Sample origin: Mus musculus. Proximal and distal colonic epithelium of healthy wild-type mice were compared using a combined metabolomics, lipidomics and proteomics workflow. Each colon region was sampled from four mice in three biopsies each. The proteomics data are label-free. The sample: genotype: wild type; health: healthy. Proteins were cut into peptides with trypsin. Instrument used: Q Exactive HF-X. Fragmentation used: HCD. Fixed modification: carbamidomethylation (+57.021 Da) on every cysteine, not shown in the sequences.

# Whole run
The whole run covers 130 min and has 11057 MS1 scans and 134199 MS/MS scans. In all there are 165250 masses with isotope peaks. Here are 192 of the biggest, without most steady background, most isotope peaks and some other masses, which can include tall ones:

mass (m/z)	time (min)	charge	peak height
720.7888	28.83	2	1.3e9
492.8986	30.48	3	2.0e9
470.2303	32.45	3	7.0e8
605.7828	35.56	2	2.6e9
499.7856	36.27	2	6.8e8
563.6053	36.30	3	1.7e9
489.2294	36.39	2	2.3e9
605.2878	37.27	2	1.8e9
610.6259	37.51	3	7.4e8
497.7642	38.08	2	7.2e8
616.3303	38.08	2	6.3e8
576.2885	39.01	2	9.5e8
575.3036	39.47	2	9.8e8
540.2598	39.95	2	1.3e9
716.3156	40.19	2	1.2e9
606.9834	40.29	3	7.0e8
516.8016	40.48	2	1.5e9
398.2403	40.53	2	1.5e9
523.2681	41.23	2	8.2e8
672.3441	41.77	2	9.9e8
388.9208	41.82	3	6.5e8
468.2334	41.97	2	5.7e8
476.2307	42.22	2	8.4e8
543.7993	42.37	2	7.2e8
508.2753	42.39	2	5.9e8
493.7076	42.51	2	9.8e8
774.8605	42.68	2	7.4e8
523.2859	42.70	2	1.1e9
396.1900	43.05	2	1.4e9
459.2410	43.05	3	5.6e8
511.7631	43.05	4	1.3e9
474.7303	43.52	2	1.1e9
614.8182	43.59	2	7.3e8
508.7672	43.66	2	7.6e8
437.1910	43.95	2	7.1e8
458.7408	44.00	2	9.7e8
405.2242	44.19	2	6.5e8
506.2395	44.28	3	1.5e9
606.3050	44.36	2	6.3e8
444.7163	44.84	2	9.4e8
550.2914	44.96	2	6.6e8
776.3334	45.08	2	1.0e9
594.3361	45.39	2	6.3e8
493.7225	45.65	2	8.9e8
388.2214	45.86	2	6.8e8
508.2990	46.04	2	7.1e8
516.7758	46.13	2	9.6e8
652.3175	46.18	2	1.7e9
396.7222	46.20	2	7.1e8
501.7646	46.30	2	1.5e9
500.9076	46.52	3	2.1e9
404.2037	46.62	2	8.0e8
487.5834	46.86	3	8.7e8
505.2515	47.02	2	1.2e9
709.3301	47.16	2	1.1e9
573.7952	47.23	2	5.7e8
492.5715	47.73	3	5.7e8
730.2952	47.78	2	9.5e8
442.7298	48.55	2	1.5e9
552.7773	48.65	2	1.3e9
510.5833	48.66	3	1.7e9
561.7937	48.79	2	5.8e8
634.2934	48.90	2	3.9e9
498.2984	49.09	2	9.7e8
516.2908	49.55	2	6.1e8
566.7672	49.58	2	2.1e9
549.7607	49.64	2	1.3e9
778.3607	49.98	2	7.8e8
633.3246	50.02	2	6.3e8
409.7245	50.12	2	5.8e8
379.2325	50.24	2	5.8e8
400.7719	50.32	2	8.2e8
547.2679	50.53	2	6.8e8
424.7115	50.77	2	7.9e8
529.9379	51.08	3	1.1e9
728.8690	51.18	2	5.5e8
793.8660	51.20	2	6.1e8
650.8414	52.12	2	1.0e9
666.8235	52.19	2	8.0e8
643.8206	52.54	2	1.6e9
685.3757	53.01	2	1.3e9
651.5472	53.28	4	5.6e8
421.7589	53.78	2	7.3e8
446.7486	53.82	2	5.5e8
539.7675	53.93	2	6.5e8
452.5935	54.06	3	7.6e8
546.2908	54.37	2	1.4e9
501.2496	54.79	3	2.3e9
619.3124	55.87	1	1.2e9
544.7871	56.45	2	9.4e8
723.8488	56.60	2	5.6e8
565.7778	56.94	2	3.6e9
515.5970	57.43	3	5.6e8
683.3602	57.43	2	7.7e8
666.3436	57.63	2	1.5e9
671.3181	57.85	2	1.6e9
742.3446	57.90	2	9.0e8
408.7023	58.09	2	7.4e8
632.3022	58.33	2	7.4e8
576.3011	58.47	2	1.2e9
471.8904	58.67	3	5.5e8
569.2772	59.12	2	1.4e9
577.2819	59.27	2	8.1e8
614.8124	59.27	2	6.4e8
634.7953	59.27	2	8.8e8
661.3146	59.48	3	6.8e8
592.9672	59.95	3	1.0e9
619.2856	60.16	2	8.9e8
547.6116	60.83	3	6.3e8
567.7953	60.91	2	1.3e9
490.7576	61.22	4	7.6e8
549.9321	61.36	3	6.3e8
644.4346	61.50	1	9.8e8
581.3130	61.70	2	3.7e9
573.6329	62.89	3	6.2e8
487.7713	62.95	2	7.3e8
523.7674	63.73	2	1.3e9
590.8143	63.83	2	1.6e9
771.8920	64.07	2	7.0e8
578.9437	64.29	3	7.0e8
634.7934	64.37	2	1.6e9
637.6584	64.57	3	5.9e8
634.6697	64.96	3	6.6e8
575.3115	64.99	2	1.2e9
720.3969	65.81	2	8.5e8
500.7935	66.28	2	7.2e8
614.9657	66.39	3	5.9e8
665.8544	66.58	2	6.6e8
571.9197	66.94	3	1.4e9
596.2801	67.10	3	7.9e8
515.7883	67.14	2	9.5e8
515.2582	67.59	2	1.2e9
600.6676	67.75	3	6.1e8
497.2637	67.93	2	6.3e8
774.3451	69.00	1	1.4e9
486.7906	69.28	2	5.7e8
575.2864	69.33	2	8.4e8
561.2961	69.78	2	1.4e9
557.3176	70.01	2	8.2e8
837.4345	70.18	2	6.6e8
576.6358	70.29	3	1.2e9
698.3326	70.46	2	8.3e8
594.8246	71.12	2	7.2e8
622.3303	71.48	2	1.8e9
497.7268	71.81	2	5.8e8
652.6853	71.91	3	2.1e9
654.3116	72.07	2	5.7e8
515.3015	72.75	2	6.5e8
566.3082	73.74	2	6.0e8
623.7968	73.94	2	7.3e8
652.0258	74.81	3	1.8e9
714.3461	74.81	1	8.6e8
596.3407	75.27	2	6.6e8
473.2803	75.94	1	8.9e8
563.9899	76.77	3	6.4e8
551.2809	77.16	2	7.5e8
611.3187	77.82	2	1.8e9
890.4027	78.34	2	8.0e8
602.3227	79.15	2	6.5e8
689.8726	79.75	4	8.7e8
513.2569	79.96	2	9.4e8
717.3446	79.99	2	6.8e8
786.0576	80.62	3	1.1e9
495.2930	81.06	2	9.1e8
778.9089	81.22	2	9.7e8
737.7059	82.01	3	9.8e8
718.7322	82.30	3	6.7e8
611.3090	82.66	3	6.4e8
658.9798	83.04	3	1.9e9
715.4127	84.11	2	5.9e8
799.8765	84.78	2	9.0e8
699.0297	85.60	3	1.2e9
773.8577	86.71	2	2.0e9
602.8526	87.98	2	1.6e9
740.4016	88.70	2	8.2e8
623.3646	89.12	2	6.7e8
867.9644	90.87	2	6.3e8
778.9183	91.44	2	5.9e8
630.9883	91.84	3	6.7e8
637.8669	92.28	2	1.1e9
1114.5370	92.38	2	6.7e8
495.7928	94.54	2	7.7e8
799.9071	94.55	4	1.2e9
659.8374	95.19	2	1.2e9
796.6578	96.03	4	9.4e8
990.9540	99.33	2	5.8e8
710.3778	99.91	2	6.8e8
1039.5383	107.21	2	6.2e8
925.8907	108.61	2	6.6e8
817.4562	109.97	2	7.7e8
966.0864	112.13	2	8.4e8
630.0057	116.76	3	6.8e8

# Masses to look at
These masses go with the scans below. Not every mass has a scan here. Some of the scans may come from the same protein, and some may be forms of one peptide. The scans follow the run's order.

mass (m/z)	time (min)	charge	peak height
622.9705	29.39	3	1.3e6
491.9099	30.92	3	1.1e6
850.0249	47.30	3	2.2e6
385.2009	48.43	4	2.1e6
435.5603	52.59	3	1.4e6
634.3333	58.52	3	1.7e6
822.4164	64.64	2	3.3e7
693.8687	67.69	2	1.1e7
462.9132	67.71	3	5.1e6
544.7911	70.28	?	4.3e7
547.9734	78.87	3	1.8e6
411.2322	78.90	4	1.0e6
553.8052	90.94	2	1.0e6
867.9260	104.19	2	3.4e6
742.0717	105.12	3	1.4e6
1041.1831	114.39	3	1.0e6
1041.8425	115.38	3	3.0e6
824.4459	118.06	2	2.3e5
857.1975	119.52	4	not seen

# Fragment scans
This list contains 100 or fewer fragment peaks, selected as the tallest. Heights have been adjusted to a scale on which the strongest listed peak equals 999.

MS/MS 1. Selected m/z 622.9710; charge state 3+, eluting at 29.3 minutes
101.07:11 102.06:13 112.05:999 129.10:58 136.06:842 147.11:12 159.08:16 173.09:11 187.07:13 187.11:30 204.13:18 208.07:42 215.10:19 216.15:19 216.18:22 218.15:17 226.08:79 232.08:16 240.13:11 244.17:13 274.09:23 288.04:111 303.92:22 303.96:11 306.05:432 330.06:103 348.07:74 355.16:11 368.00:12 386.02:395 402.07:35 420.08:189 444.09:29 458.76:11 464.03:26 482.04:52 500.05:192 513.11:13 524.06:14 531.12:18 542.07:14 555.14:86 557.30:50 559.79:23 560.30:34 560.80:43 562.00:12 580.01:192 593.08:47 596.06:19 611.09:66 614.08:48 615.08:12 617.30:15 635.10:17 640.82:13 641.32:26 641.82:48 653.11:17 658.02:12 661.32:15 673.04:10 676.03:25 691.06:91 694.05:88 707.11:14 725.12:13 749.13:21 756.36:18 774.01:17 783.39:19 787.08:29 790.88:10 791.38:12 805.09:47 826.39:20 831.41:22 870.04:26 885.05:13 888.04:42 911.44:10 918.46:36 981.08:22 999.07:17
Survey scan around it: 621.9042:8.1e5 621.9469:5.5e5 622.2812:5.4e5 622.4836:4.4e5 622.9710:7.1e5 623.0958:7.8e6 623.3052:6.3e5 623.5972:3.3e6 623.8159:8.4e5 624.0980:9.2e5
Ion assignments: y1 = 147.11, y2 = 204.13, y7 = 756.36, b5 = 557.30, b7 = 783.39, b8 = 911.44, y1-H2O = 129.10, y2-NH3 = 187.11, precursor-NH3³⁺ = 617.30, Q immonium = 101.07, E immonium = 102.06
First choice: RASLEPEQEAGHQTEGK, probability 90%

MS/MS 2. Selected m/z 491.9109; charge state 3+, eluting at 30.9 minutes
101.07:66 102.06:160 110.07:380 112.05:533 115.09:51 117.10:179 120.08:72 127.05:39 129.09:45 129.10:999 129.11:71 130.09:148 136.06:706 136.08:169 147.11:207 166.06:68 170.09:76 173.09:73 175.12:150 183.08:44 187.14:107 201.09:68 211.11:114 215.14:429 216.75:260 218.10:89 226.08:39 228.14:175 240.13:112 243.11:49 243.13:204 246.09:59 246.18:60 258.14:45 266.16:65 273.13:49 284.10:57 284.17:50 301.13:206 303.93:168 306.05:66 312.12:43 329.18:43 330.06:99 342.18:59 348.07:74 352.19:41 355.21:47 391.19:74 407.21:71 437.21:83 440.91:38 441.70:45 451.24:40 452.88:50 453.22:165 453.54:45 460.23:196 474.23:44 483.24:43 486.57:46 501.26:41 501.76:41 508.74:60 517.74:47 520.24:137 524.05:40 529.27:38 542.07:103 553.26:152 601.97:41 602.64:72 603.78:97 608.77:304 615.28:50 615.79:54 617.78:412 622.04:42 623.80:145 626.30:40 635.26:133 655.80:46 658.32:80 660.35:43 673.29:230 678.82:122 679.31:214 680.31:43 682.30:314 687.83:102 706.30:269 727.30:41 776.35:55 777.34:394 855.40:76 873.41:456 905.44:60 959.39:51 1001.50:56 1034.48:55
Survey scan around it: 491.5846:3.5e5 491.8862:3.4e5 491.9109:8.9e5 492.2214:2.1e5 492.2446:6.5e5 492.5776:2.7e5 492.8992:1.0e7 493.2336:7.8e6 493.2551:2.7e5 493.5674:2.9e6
Ion assignments: y1 = 147.11, y2 = 284.17, y3 = 355.21, y6 = 776.35, y7 = 873.41, y7²⁺ = 437.21, y8 = 1001.50, y8²⁺ = 501.26, y10²⁺ = 623.80, y11²⁺ = 687.83, b2 = 228.14, b3 = 342.18, y1-H2O = 129.10, y1-NH3 = 130.09, y2-H2O = 266.16, y7-H2O = 855.40, y10-NH3²⁺ = 615.28, y11-H2O²⁺ = 678.82, y11-NH3²⁺ = 679.31, b2-NH3 = 211.11, b11-NH3²⁺ = 655.80, int PEEYAH = 727.30, Q immonium = 101.07, E immonium = 102.06, H immonium = 110.07, Y immonium = 136.08, y10-NH3²⁺ M+1 = 615.79
First choice: VQNMKPEEYAHK, probability 99%
Another precursor seems to contribute: LEEAEKAADESER, charge 3, m/z 492.90; its peaks: y1 = 175.12, b2 = 243.13, y3 = 391.19, y4 = 520.24, y5 = 635.26, y6 = 706.30, y7 = 777.34, y8 = 905.44, y9 = 1034.48

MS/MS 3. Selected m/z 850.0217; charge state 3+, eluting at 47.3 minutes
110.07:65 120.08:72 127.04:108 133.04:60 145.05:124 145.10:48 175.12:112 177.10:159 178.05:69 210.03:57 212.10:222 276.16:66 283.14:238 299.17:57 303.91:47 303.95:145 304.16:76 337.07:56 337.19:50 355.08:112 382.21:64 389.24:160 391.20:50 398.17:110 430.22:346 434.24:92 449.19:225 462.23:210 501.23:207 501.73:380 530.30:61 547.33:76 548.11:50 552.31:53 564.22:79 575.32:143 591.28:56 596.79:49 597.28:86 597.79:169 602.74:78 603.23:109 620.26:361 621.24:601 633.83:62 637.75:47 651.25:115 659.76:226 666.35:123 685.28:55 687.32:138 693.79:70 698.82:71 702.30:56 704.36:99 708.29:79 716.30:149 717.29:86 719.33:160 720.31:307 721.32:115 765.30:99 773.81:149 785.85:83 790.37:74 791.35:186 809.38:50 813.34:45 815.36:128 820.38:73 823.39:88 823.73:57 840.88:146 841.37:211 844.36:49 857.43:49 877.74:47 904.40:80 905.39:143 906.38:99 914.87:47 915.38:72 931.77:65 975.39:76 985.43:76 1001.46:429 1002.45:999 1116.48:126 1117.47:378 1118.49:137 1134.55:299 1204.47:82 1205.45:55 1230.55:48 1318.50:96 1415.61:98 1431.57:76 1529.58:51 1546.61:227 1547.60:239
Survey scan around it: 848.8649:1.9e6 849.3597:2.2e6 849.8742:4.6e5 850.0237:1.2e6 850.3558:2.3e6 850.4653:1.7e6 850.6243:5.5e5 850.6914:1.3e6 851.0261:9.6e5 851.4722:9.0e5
Ion assignments: y1 = 175.12, y3 = 449.19, y4 = 564.22, y5 = 621.24, y6 = 720.31, y7 = 791.35, y8 = 905.39, y9 = 1002.45, y9²⁺ = 501.73, y10 = 1117.47, y11 = 1230.55, b3 = 430.22, b6 = 815.36, b7 = 975.39, b9 = 1204.47, b9²⁺ = 602.74, b10 = 1318.50, b10²⁺ = 659.76, b11²⁺ = 716.30, b12 = 1546.61, b12²⁺ = 773.81, b15²⁺ = 914.87, y9-NH3 = 985.43, b10-NH3²⁺ = 651.25, b12-NH3 = 1529.58, b12-NH3²⁺ = 765.30, b13-H2O²⁺ = 813.34, b15-NH3²⁺ = 906.38, precursor-NH3³⁺ = 844.36, int PN = 212.10, int PNA = 283.14, int PNAV = 382.21, int DPNA = 398.17, C(cam) immonium = 133.04, b15²⁺ M+1 = 915.38, b12 M+1 = 1547.60
First choice: LCRPCQCNDNIDPNAVGN(+0.98)CNR, probability 85%; LCRPCQCNDNIDPN(+0.98)AVGNCNR, probability 10%
The fragments leave the site open.

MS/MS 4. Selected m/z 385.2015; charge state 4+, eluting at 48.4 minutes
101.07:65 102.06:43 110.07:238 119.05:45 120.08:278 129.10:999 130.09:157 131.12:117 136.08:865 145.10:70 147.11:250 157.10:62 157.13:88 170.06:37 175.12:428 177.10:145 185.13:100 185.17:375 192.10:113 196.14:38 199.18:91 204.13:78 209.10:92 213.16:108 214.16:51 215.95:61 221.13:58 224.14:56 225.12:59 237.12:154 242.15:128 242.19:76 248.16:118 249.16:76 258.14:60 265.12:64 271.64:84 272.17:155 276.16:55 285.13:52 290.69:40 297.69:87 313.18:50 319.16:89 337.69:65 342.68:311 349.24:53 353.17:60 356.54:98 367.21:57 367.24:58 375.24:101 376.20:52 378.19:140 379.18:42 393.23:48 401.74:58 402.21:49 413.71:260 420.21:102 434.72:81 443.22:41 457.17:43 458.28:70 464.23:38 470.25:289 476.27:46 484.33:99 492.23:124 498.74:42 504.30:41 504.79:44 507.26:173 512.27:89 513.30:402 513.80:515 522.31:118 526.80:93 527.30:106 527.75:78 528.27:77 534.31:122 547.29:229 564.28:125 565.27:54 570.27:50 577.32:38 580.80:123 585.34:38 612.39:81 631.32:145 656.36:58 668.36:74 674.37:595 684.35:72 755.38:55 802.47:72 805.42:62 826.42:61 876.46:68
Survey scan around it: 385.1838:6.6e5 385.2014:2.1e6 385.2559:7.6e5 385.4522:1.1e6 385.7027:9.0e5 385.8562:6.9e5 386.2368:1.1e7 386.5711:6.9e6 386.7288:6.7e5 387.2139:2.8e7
Ion assignments: y1 = 147.11, y2 = 248.16, y4 = 512.27, y6 = 668.36, y7 = 805.42, y8 = 876.46, y9²⁺ = 507.26, y10²⁺ = 580.80, y11²⁺ = 631.32, b8²⁺ = 464.23, y1-H2O = 129.10, y1-NH3 = 130.09, a2 = 249.16, int GVT = 258.14, H immonium = 110.07, F immonium = 120.08, Y immonium = 136.08
First choice: IYTFHAHGVTYTK, probability 99%

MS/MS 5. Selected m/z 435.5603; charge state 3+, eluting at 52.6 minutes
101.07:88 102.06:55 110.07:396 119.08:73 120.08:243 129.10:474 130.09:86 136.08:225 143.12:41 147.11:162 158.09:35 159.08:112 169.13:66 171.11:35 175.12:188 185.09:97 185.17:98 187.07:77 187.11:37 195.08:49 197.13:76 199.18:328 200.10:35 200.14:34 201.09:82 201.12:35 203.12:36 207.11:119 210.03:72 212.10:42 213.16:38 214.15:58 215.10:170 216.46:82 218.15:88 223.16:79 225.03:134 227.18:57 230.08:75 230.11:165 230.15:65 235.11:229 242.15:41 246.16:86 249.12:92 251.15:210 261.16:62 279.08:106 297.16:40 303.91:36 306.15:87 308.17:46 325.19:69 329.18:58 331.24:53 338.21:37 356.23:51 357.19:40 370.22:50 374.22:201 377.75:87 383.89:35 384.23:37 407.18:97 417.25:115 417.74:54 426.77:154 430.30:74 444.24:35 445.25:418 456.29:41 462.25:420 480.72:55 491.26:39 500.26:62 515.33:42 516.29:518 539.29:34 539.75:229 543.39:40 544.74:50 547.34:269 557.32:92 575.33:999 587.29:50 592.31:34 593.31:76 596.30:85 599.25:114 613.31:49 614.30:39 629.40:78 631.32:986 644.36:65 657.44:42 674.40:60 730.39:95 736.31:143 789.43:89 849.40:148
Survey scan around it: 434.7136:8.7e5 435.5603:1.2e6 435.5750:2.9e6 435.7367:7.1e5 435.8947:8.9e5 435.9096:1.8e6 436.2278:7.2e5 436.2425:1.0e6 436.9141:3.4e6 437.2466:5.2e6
Ion assignments: y1 = 147.11, y4 = 599.25, y5 = 736.31, y6 = 849.40, y8²⁺ = 539.75, y9²⁺ = 596.30, b2 = 227.18, y1-H2O = 129.10, y1-NH3 = 130.09, y9-H2O²⁺ = 587.29, a2 = 199.18, Q immonium = 101.07, E immonium = 102.06, H immonium = 110.07, Y immonium = 136.08
First choice: LLTQLHYCEK, probability 99%
Another precursor seems to contribute: DPNIVIAK, charge 2, m/z 435.26; its peaks: y2 = 218.15, y3 = 331.24, y4 = 430.30, b5 = 539.29, y5 = 543.39

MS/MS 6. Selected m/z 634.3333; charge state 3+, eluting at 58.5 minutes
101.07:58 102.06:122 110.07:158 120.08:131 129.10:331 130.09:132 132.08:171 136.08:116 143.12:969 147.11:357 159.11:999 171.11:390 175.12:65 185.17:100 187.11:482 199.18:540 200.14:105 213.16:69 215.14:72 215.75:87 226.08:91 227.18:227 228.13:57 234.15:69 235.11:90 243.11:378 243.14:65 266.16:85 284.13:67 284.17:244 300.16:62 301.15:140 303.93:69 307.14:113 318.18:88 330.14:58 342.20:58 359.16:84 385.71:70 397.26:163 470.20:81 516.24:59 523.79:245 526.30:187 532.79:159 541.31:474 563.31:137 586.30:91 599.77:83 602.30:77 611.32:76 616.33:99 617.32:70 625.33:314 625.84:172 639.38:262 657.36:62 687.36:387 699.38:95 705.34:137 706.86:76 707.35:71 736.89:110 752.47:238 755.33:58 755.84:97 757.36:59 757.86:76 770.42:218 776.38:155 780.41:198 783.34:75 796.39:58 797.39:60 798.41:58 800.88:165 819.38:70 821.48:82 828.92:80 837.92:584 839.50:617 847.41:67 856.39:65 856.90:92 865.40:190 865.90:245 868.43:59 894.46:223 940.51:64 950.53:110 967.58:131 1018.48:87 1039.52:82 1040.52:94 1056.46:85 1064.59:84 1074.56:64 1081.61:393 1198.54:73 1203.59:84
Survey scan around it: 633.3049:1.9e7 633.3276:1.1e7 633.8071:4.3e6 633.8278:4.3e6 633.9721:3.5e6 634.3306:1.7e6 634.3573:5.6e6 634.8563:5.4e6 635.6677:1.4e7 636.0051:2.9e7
Ion assignments: y1 = 147.11, y7 = 705.34, y8 = 776.38, y11 = 1018.48, b5 = 586.30, b6 = 699.38, b7 = 770.42, b7²⁺ = 385.71, b11²⁺ = 563.31, y1-H2O = 129.10, y1-NH3 = 130.09, y2-H2O = 200.14, Q immonium = 101.07, E immonium = 102.06
First choice: TREAQLALGNAAADATEAK, probability 90%

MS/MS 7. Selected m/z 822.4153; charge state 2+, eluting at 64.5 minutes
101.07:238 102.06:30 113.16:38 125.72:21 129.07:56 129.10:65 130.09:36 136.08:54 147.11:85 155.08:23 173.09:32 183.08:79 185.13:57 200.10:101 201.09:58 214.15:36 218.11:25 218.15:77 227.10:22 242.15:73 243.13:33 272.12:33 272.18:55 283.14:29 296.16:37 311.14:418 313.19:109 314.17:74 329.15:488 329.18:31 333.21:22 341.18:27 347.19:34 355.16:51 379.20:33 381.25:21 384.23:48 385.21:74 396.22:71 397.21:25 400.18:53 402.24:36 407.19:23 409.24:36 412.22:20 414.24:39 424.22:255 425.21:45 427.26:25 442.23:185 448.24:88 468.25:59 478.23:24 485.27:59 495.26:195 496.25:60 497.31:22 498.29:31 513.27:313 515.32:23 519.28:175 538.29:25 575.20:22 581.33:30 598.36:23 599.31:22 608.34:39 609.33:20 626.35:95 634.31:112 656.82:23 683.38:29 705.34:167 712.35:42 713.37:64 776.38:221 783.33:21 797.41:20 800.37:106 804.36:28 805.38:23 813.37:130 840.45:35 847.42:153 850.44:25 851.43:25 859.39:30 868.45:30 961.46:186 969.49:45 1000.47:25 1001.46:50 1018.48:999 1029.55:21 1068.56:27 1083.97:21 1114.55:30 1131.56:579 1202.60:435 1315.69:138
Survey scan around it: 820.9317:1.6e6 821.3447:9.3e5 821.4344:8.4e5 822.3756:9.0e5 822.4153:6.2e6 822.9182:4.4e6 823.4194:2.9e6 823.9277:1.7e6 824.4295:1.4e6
Relative to scan 6, the neutral mass is about 257.16 Da lighter. Recurring here: that scan's y1, y7, y8 and y11. Shifted by that mass: scan 6's b7 to 513.27 (b5 here).
Ion assignments: y1 = 147.11, y2 = 218.15, y3 = 347.19, y4 = 448.24, y5 = 519.28, y6 = 634.31, y7 = 705.34, y8 = 776.38, y9 = 847.42, y10 = 961.46, y11 = 1018.48, y12 = 1131.56, y13 = 1202.60, y14 = 1315.69, b2 = 201.09, b3 = 329.15, b4 = 442.23, b5 = 513.27, b6 = 626.35, b7 = 683.38, b8 = 797.41, b9 = 868.45, y1-H2O = 129.10, y1-NH3 = 130.09, y3-H2O = 329.18, y11-H2O = 1000.47, y11-NH3 = 1001.46, y12-NH3 = 1114.55, y15-H2O²⁺ = 713.37, b2-H2O = 183.08, b3-H2O = 311.14, b5-H2O = 495.26, b6-H2O = 608.34, b6-NH3 = 609.33, b9-H2O = 850.44, b9-NH3 = 851.43, a1 = 102.06, a2 = 173.09, a4 = 414.24, a5 = 485.27, a6 = 598.36, int LA = 185.13, int AQ = 200.10, int QL-CO = 214.15, int QL = 242.15, int AQL = 313.19, int AQLA = 384.23, Q immonium = 101.07
First choice: EAQLALGNAAADATEAK, probability 99%

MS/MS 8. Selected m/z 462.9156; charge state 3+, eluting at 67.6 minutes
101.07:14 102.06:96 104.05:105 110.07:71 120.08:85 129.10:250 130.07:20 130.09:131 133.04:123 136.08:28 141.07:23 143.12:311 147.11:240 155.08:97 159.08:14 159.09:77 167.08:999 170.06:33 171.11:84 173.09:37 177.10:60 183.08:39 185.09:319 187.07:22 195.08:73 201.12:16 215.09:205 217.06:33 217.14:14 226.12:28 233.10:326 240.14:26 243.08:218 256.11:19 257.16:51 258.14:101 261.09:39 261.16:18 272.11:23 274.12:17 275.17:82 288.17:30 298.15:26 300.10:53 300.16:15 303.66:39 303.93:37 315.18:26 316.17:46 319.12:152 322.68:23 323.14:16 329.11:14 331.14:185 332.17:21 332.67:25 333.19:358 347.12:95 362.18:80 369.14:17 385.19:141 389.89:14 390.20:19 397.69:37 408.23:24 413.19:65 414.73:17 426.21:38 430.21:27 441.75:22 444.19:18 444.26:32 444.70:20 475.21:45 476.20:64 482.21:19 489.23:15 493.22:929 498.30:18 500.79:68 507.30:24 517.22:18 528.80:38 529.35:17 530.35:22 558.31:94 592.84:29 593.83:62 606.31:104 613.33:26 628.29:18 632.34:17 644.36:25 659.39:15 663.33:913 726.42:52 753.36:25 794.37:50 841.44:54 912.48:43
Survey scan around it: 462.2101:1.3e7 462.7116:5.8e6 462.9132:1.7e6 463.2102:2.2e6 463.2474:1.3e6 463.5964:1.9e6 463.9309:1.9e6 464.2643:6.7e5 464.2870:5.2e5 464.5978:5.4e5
Ion assignments: y1 = 147.11, y2 = 275.17, y3 = 390.20, y8²⁺ = 500.79, y9²⁺ = 558.31, y10²⁺ = 593.83, y1-H2O = 129.10, y1-NH3 = 130.09, y2-H2O = 257.16, y2-NH3 = 258.14, b2-H2O = 183.08, b4-H2O = 369.14, a1 = 102.06, a2 = 173.09, Q immonium = 101.07
First choice: EAADLDRLIDQK, probability 90%
Another precursor seems to contribute: GFKGELIHVFNK, charge 3, m/z 463.60; its peaks: y2 = 261.16, b3 = 333.19, y3 = 408.23, y4 = 507.30, b6 = 632.34

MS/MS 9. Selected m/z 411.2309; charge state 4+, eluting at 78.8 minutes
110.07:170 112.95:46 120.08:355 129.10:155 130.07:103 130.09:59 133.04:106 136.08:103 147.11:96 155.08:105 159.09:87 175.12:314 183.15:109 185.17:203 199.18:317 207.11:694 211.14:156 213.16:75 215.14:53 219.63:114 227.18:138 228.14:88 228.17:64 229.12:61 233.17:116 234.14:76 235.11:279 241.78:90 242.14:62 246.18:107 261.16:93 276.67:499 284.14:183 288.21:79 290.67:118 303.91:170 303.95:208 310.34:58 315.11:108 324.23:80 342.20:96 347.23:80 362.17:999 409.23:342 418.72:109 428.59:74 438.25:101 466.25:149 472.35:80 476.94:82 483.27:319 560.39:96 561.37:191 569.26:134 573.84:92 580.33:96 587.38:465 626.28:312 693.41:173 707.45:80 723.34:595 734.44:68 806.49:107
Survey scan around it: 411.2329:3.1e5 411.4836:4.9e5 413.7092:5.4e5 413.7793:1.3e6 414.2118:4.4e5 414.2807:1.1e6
Ion assignments: y1 = 175.12, y3 = 409.23, y4 = 569.26, y5 = 626.28, y6 = 723.34, y6²⁺ = 362.17, y6³⁺ = 241.78, y7²⁺ = 418.72, b4 = 483.27, b4²⁺ = 242.14, b5 = 580.33, b5²⁺ = 290.67, b6 = 693.41, b7 = 806.49, b4-NH3 = 466.25, int PGC = 315.11, int PLI = 324.23, H immonium = 110.07, C(cam) immonium = 133.04, W immonium = 159.09
First choice: KAPWPLILPGCPHR, probability 99%

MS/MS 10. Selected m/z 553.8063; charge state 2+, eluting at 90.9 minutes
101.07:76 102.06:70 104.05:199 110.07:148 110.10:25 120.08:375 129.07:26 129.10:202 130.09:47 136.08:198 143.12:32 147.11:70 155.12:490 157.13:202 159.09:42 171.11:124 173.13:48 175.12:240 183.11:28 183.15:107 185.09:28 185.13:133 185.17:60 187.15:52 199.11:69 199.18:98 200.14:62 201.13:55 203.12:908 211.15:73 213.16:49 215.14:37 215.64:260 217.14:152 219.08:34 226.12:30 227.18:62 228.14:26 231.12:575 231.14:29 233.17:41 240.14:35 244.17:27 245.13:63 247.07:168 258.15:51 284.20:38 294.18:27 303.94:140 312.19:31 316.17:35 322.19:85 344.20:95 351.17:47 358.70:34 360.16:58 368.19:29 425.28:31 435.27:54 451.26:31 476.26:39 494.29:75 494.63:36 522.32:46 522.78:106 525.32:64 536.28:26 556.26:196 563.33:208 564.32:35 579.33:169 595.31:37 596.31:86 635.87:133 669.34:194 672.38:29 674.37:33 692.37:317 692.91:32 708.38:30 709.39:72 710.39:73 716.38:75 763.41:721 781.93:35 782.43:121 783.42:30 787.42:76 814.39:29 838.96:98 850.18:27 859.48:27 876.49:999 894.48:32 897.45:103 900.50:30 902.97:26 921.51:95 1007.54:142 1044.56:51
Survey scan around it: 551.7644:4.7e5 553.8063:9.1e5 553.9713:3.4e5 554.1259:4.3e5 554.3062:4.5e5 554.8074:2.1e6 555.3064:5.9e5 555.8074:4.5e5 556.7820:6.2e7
Ion assignments: y1 = 175.12, y2 = 322.19, y3 = 435.27, y4 = 563.33, y5 = 692.37, y6 = 763.41, y7 = 876.49, y8 = 1007.54, b2 = 231.12, b3 = 344.20, y5-H2O = 674.37, y7-NH3 = 859.48, a2 = 203.12, int LA-CO = 157.13, int LA = 185.13, int ML-CO = 217.14, int ML = 245.13, int MLA = 316.17, Q immonium = 101.07, E immonium = 102.06, M immonium = 104.05, F immonium = 120.08
First choice: VMLAEQLFR, probability 99%

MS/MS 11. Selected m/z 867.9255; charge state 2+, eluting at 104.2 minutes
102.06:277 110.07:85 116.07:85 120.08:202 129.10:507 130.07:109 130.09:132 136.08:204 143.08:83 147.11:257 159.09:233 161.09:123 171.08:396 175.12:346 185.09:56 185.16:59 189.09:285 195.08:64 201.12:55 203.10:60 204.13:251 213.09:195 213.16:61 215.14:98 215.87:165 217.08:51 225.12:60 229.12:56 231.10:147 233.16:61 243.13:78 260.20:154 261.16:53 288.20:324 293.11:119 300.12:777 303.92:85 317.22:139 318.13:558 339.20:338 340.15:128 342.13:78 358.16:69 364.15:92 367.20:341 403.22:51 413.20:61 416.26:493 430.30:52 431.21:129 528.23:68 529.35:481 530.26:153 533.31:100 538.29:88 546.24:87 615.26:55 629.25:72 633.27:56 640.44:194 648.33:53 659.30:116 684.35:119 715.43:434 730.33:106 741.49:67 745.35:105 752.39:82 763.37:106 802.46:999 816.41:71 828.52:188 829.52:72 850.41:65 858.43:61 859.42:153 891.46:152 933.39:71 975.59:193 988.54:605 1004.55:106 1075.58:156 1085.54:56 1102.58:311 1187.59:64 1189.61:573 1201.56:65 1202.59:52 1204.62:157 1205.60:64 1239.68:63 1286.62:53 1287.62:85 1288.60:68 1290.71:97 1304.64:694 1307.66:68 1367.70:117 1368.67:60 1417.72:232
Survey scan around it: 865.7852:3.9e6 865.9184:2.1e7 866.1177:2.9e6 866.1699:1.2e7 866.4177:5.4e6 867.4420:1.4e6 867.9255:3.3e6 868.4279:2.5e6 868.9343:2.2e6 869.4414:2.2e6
Ion assignments: y1 = 175.12, y2 = 288.20, y3 = 416.26, y4 = 529.35, y5 = 715.43, y6 = 802.46, y7 = 988.54, y8 = 1102.58, y9 = 1189.61, y10 = 1304.64, y11 = 1417.72, b2 = 189.09, b3 = 318.13, b4 = 431.21, b5 = 546.24, b6 = 633.27, b8 = 933.39, y10-H2O = 1286.62, y10-NH3 = 1287.62, b2-H2O = 171.08, b3-H2O = 300.12, b4-H2O = 413.20, b5-H2O = 528.23, a2 = 161.09, a4 = 403.22, precursor-NH3²⁺ = 859.42, int LD-CO = 201.12, int TE-CO = 203.10, int TE-H2O = 213.09, int EL-CO = 215.14, int EL-H2O = 225.12, int LD = 229.12, int TE = 231.10, int EL = 243.13, int ELD-H2O = 340.15, int ELD = 358.16, E immonium = 102.06, W immonium = 159.09
First choice: STELDSNWSWLQLR, probability 99%

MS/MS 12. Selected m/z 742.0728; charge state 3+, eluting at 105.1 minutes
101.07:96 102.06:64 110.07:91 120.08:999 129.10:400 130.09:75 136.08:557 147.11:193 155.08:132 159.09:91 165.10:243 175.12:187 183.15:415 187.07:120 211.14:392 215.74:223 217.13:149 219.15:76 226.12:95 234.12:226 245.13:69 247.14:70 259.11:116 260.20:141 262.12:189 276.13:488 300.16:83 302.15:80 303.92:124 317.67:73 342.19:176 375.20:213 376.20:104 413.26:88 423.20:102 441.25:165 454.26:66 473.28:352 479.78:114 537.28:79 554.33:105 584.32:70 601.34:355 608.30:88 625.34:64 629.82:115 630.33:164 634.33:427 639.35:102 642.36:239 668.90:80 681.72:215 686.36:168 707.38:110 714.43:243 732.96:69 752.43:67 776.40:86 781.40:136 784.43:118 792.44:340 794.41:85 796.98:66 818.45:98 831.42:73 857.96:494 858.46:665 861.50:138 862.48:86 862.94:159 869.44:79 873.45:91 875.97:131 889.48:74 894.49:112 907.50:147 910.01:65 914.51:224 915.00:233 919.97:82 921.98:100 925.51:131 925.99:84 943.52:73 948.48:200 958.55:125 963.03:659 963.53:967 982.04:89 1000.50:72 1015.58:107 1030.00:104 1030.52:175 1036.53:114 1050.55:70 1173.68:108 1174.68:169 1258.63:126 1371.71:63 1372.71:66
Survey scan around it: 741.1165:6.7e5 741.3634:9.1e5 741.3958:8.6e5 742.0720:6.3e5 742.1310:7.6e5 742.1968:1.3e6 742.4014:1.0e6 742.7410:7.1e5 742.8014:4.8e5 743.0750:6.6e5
Ion assignments: y1 = 147.11, y2 = 260.20, y11 = 1258.63, y11²⁺ = 629.82, y12²⁺ = 686.36, y14²⁺ = 792.44, y15²⁺ = 857.96, y16²⁺ = 914.51, y17²⁺ = 963.03, y17³⁺ = 642.36, b2 = 187.07, b3 = 300.16, y1-H2O = 129.10, y1-NH3 = 130.09, Q immonium = 101.07, E immonium = 102.06, y11²⁺ M+1 = 630.33, y15²⁺ M+1 = 858.46, y17²⁺ M+1 = 963.53
First choice: ADIPLMVIIGEQERNEGVIK, probability 90%
Another precursor seems to contribute: FQFVEVPGNHYIHMNKPQVVAGVVGPFLQGLQR, charge 5, m/z 742.00; its peaks: y1 = 175.12, b2 = 276.13, b3 = 423.20, y4 = 473.28, y5 = 601.34, y6 = 714.43, y7 = 861.50, y8 = 958.55

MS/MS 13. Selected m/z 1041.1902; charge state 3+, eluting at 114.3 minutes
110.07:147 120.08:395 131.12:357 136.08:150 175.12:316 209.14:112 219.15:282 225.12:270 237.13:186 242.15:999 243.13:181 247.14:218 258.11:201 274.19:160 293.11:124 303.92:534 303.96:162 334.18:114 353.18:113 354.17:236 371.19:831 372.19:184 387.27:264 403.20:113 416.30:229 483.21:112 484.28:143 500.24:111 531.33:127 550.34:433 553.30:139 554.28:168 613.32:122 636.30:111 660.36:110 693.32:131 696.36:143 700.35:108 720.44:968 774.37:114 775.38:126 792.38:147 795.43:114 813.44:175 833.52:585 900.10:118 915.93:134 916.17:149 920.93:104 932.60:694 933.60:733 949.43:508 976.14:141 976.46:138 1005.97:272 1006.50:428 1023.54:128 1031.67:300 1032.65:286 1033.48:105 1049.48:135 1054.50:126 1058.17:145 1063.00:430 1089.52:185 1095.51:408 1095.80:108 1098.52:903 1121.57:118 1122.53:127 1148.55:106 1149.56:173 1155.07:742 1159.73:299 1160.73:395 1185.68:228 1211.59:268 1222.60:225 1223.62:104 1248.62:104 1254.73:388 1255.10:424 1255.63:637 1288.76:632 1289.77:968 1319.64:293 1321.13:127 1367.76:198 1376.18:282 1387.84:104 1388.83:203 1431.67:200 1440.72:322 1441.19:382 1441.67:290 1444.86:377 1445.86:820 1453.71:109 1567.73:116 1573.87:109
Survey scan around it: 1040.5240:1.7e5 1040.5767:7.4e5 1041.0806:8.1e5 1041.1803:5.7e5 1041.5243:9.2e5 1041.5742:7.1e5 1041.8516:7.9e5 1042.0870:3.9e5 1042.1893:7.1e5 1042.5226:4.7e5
Ion assignments: y3 = 416.30, y4 = 531.33, y5 = 660.36, y9 = 1121.57, y10 = 1222.60, y13 = 1567.73, y16²⁺ = 920.93, y17²⁺ = 949.43, y18²⁺ = 1005.97, y19²⁺ = 1063.00, y20²⁺ = 1098.52, y21²⁺ = 1155.07, y22²⁺ = 1211.59, y23²⁺ = 1255.10, y24²⁺ = 1319.64, y25²⁺ = 1376.18, y26²⁺ = 1440.72, b2 = 242.15, b3 = 371.19, b4 = 484.28, b5 = 613.32, b6 = 700.35, b7 = 813.44, b26²⁺ = 1431.67, y13-H2O²⁺ = 775.38, y19-NH3²⁺ = 1054.50, y20-H2O²⁺ = 1089.52, b2-NH3 = 225.12, b3-H2O = 353.18, b3-NH3 = 354.17, b7-H2O = 795.43, int QELE = 500.24, F immonium = 120.08
First choice: LQELESLIANLGTGDDMVTDQAFEDRLK, probability 99%
Another precursor seems to contribute: VFSSSQGVEQVVLGLYIVR, charge 2, m/z 1040.58; its peaks: y1 = 175.12, b2 = 247.14, y2 = 274.19, b3 = 334.18, y3 = 387.27, y4 = 550.34, b6 = 636.30, b7 = 693.32, y6 = 720.44, y7 = 833.52, y8 = 932.60, y11 = 1288.76, y12 = 1387.84, y13 = 1444.86

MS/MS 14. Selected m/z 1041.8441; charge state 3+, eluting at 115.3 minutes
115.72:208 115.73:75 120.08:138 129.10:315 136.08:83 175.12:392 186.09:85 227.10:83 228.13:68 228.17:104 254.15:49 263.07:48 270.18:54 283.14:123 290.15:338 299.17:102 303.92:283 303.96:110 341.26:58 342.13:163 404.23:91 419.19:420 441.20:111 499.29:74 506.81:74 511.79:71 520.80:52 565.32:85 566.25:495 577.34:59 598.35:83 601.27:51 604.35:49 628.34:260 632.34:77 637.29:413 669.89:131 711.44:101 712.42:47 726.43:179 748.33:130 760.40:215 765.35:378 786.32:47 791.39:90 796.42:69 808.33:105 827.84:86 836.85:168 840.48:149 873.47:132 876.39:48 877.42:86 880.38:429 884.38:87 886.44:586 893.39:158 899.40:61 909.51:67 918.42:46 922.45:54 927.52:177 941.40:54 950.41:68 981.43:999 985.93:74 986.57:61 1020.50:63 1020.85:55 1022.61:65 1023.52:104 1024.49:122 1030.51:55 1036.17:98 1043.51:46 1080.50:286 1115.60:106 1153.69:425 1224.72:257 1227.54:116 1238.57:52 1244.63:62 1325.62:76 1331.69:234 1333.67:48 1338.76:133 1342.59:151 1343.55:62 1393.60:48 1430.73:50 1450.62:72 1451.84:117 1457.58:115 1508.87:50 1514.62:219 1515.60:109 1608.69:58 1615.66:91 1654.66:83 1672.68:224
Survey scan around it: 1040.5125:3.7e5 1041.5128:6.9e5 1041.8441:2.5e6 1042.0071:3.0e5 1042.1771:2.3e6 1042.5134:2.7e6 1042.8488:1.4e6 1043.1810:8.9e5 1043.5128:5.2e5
Ion assignments: y1 = 175.12, y2 = 290.15, y3 = 419.19, y4 = 566.25, y5 = 637.29, y6 = 765.35, y7 = 880.38, y8 = 981.43, y9 = 1080.50, y10 = 1227.54, y12 = 1457.58, y13 = 1514.62, y14 = 1615.66, y14²⁺ = 808.33, y15 = 1672.68, y15²⁺ = 836.85, y16²⁺ = 893.39, y17²⁺ = 950.41, y18²⁺ = 985.93, b2 = 228.17, b3 = 341.26, b5 = 598.35, b6 = 711.44, b7 = 840.48, b8 = 927.52, b9²⁺ = 520.80, b10 = 1153.69, b10²⁺ = 577.34, b11 = 1224.72, b12 = 1338.76, b12²⁺ = 669.89, b13 = 1451.84, b13²⁺ = 726.43, b14 = 1508.87, y6-NH3 = 748.33, y15-CH4SO = 1608.69, y15-H2O = 1654.66, y15-H2O²⁺ = 827.84, y16-H2O²⁺ = 884.38, y17-H2O²⁺ = 941.40, b8-H2O = 909.51, b9-H2O²⁺ = 511.79, b11-NH3²⁺ = 604.35, precursor-NH3³⁺ = 1036.17, int AN = 186.09, int NL = 228.13, int DM(+15.99) = 263.07, int IAN = 299.17, int KLQE = 499.29, F immonium = 120.08
First choice: VKLQELESLIANLGTGDDM(+15.99)VTDQAFEDR, probability 99%

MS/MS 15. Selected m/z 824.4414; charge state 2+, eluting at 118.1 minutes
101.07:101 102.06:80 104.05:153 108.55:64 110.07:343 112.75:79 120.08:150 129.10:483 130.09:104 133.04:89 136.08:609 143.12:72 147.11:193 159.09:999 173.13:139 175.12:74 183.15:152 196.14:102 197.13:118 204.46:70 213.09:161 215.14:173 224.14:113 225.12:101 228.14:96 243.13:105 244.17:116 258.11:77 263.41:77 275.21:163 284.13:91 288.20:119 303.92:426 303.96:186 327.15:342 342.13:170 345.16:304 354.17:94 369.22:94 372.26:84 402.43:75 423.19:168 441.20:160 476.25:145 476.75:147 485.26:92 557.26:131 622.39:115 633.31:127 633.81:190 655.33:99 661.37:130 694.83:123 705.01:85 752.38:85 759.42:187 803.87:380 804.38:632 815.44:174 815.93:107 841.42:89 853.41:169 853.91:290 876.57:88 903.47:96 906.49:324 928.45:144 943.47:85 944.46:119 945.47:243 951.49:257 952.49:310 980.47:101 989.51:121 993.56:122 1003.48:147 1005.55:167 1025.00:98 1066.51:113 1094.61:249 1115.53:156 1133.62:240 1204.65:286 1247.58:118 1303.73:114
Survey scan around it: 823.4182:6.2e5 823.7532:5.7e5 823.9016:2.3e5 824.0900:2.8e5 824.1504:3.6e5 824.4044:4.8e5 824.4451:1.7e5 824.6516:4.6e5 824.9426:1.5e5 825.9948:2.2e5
Ion assignments: y1 = 147.11, y6 = 759.42, y7 = 906.49, y8 = 1005.55, y9 = 1133.62, y10 = 1204.65, y11 = 1303.73, b3 = 345.16, y1-H2O = 129.10, y1-NH3 = 130.09, b3-H2O = 327.15, precursor-H2O²⁺ = 815.44, precursor-NH3²⁺ = 815.93, Q immonium = 101.07, E immonium = 102.06, F immonium = 120.08, W immonium = 159.09
First choice: ASWVAQVFLQELEK, probability 99%

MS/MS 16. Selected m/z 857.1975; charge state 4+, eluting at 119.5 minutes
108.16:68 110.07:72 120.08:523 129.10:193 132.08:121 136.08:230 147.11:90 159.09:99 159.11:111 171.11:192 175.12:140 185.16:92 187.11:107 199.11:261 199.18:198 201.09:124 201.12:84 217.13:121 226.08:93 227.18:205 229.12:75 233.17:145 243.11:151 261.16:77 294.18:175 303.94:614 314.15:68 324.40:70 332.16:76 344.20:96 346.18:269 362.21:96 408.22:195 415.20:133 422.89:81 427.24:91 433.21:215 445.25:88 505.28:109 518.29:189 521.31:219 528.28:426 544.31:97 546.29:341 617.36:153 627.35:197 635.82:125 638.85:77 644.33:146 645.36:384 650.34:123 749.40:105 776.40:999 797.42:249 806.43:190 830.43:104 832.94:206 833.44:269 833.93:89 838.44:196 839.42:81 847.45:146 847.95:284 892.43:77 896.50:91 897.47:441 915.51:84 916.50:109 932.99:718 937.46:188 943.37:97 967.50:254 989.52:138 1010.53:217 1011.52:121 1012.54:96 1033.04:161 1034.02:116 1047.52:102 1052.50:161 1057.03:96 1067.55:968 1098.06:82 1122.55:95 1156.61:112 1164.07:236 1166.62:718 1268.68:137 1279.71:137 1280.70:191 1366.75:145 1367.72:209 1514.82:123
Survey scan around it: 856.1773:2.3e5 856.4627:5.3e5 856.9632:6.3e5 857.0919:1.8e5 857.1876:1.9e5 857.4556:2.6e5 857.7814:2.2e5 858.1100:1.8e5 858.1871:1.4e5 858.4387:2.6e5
Ion assignments: -
First choice: not identified
Several fragments fit a peptide of similar m/z: TPFSLVGNVFELNFK, charge 2, m/z 856.46; its peaks: y1 = 147.11, b2 = 199.11, y2 = 294.18, b3 = 346.18, y3 = 408.22, b4 = 433.21, y4 = 521.31, b6 = 645.36, y6 = 797.42, y8 = 1010.53, y9 = 1067.55, y10 = 1166.62, y11 = 1279.71

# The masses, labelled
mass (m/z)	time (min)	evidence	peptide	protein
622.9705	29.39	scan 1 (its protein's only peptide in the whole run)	RASLEPEQEAGHQTEGK	Cgref1 (rests on one peptide)
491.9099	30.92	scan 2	VQNMKPEEYAHK	Ifih1
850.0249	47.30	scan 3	LCRPCQCNDNIDPNAVGN(+0.98)CNR (site uncertain)	Lamc1
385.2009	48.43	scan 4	IYTFHAHGVTYTK	Cp
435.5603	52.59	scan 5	LLTQLHYCEK	Hars2
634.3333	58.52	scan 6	TREAQLALGNAAADATEAK	Lamc1
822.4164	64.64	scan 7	EAQLALGNAAADATEAK	Lamc1
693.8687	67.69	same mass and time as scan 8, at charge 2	EAADLDRLIDQK	Lamc1
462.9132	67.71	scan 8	EAADLDRLIDQK	Lamc1
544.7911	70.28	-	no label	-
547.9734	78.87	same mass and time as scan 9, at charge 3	KAPWPLILPGCPHR	Acp2
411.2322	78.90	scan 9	KAPWPLILPGCPHR	Acp2
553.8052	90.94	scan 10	VMLAEQLFR	Ifih1
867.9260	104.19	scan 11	STELDSNWSWLQLR	Arfgap2
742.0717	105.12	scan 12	ADIPLMVIIGEQERNEGVIK	Hars2
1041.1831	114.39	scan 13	LQELESLIANLGTGDDMVTDQAFEDRLK	Lamc1
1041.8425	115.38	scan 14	VKLQELESLIANLGTGDDM(+15.99)VTDQAFEDR	Lamc1
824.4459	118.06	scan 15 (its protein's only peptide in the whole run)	ASWVAQVFLQELEK	Ttc7a (rests on one peptide)
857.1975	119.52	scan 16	no label	-

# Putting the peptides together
- Scans 2 and 10: 2 peptides of Interferon-induced helicase C domain-containing protein 1 (Ifih1, Q8R5F7). These scans cover residues 367-375 and 861-872 of its 1025 residues.
- Scans 3, 6, 7, 8, 13 and 14: 6 peptides of Laminin subunit gamma-1 (Lamc1, P02468). These scans cover residues 822-842, 1045-1074, 1290-1301 and 1403-1421 of its 1607 residues.
- Scans 5 and 12: 2 peptides of Histidine--tRNA ligase, mitochondrial (Hars2, Q99KK9). These scans cover residues 448-477 of its 505 residues.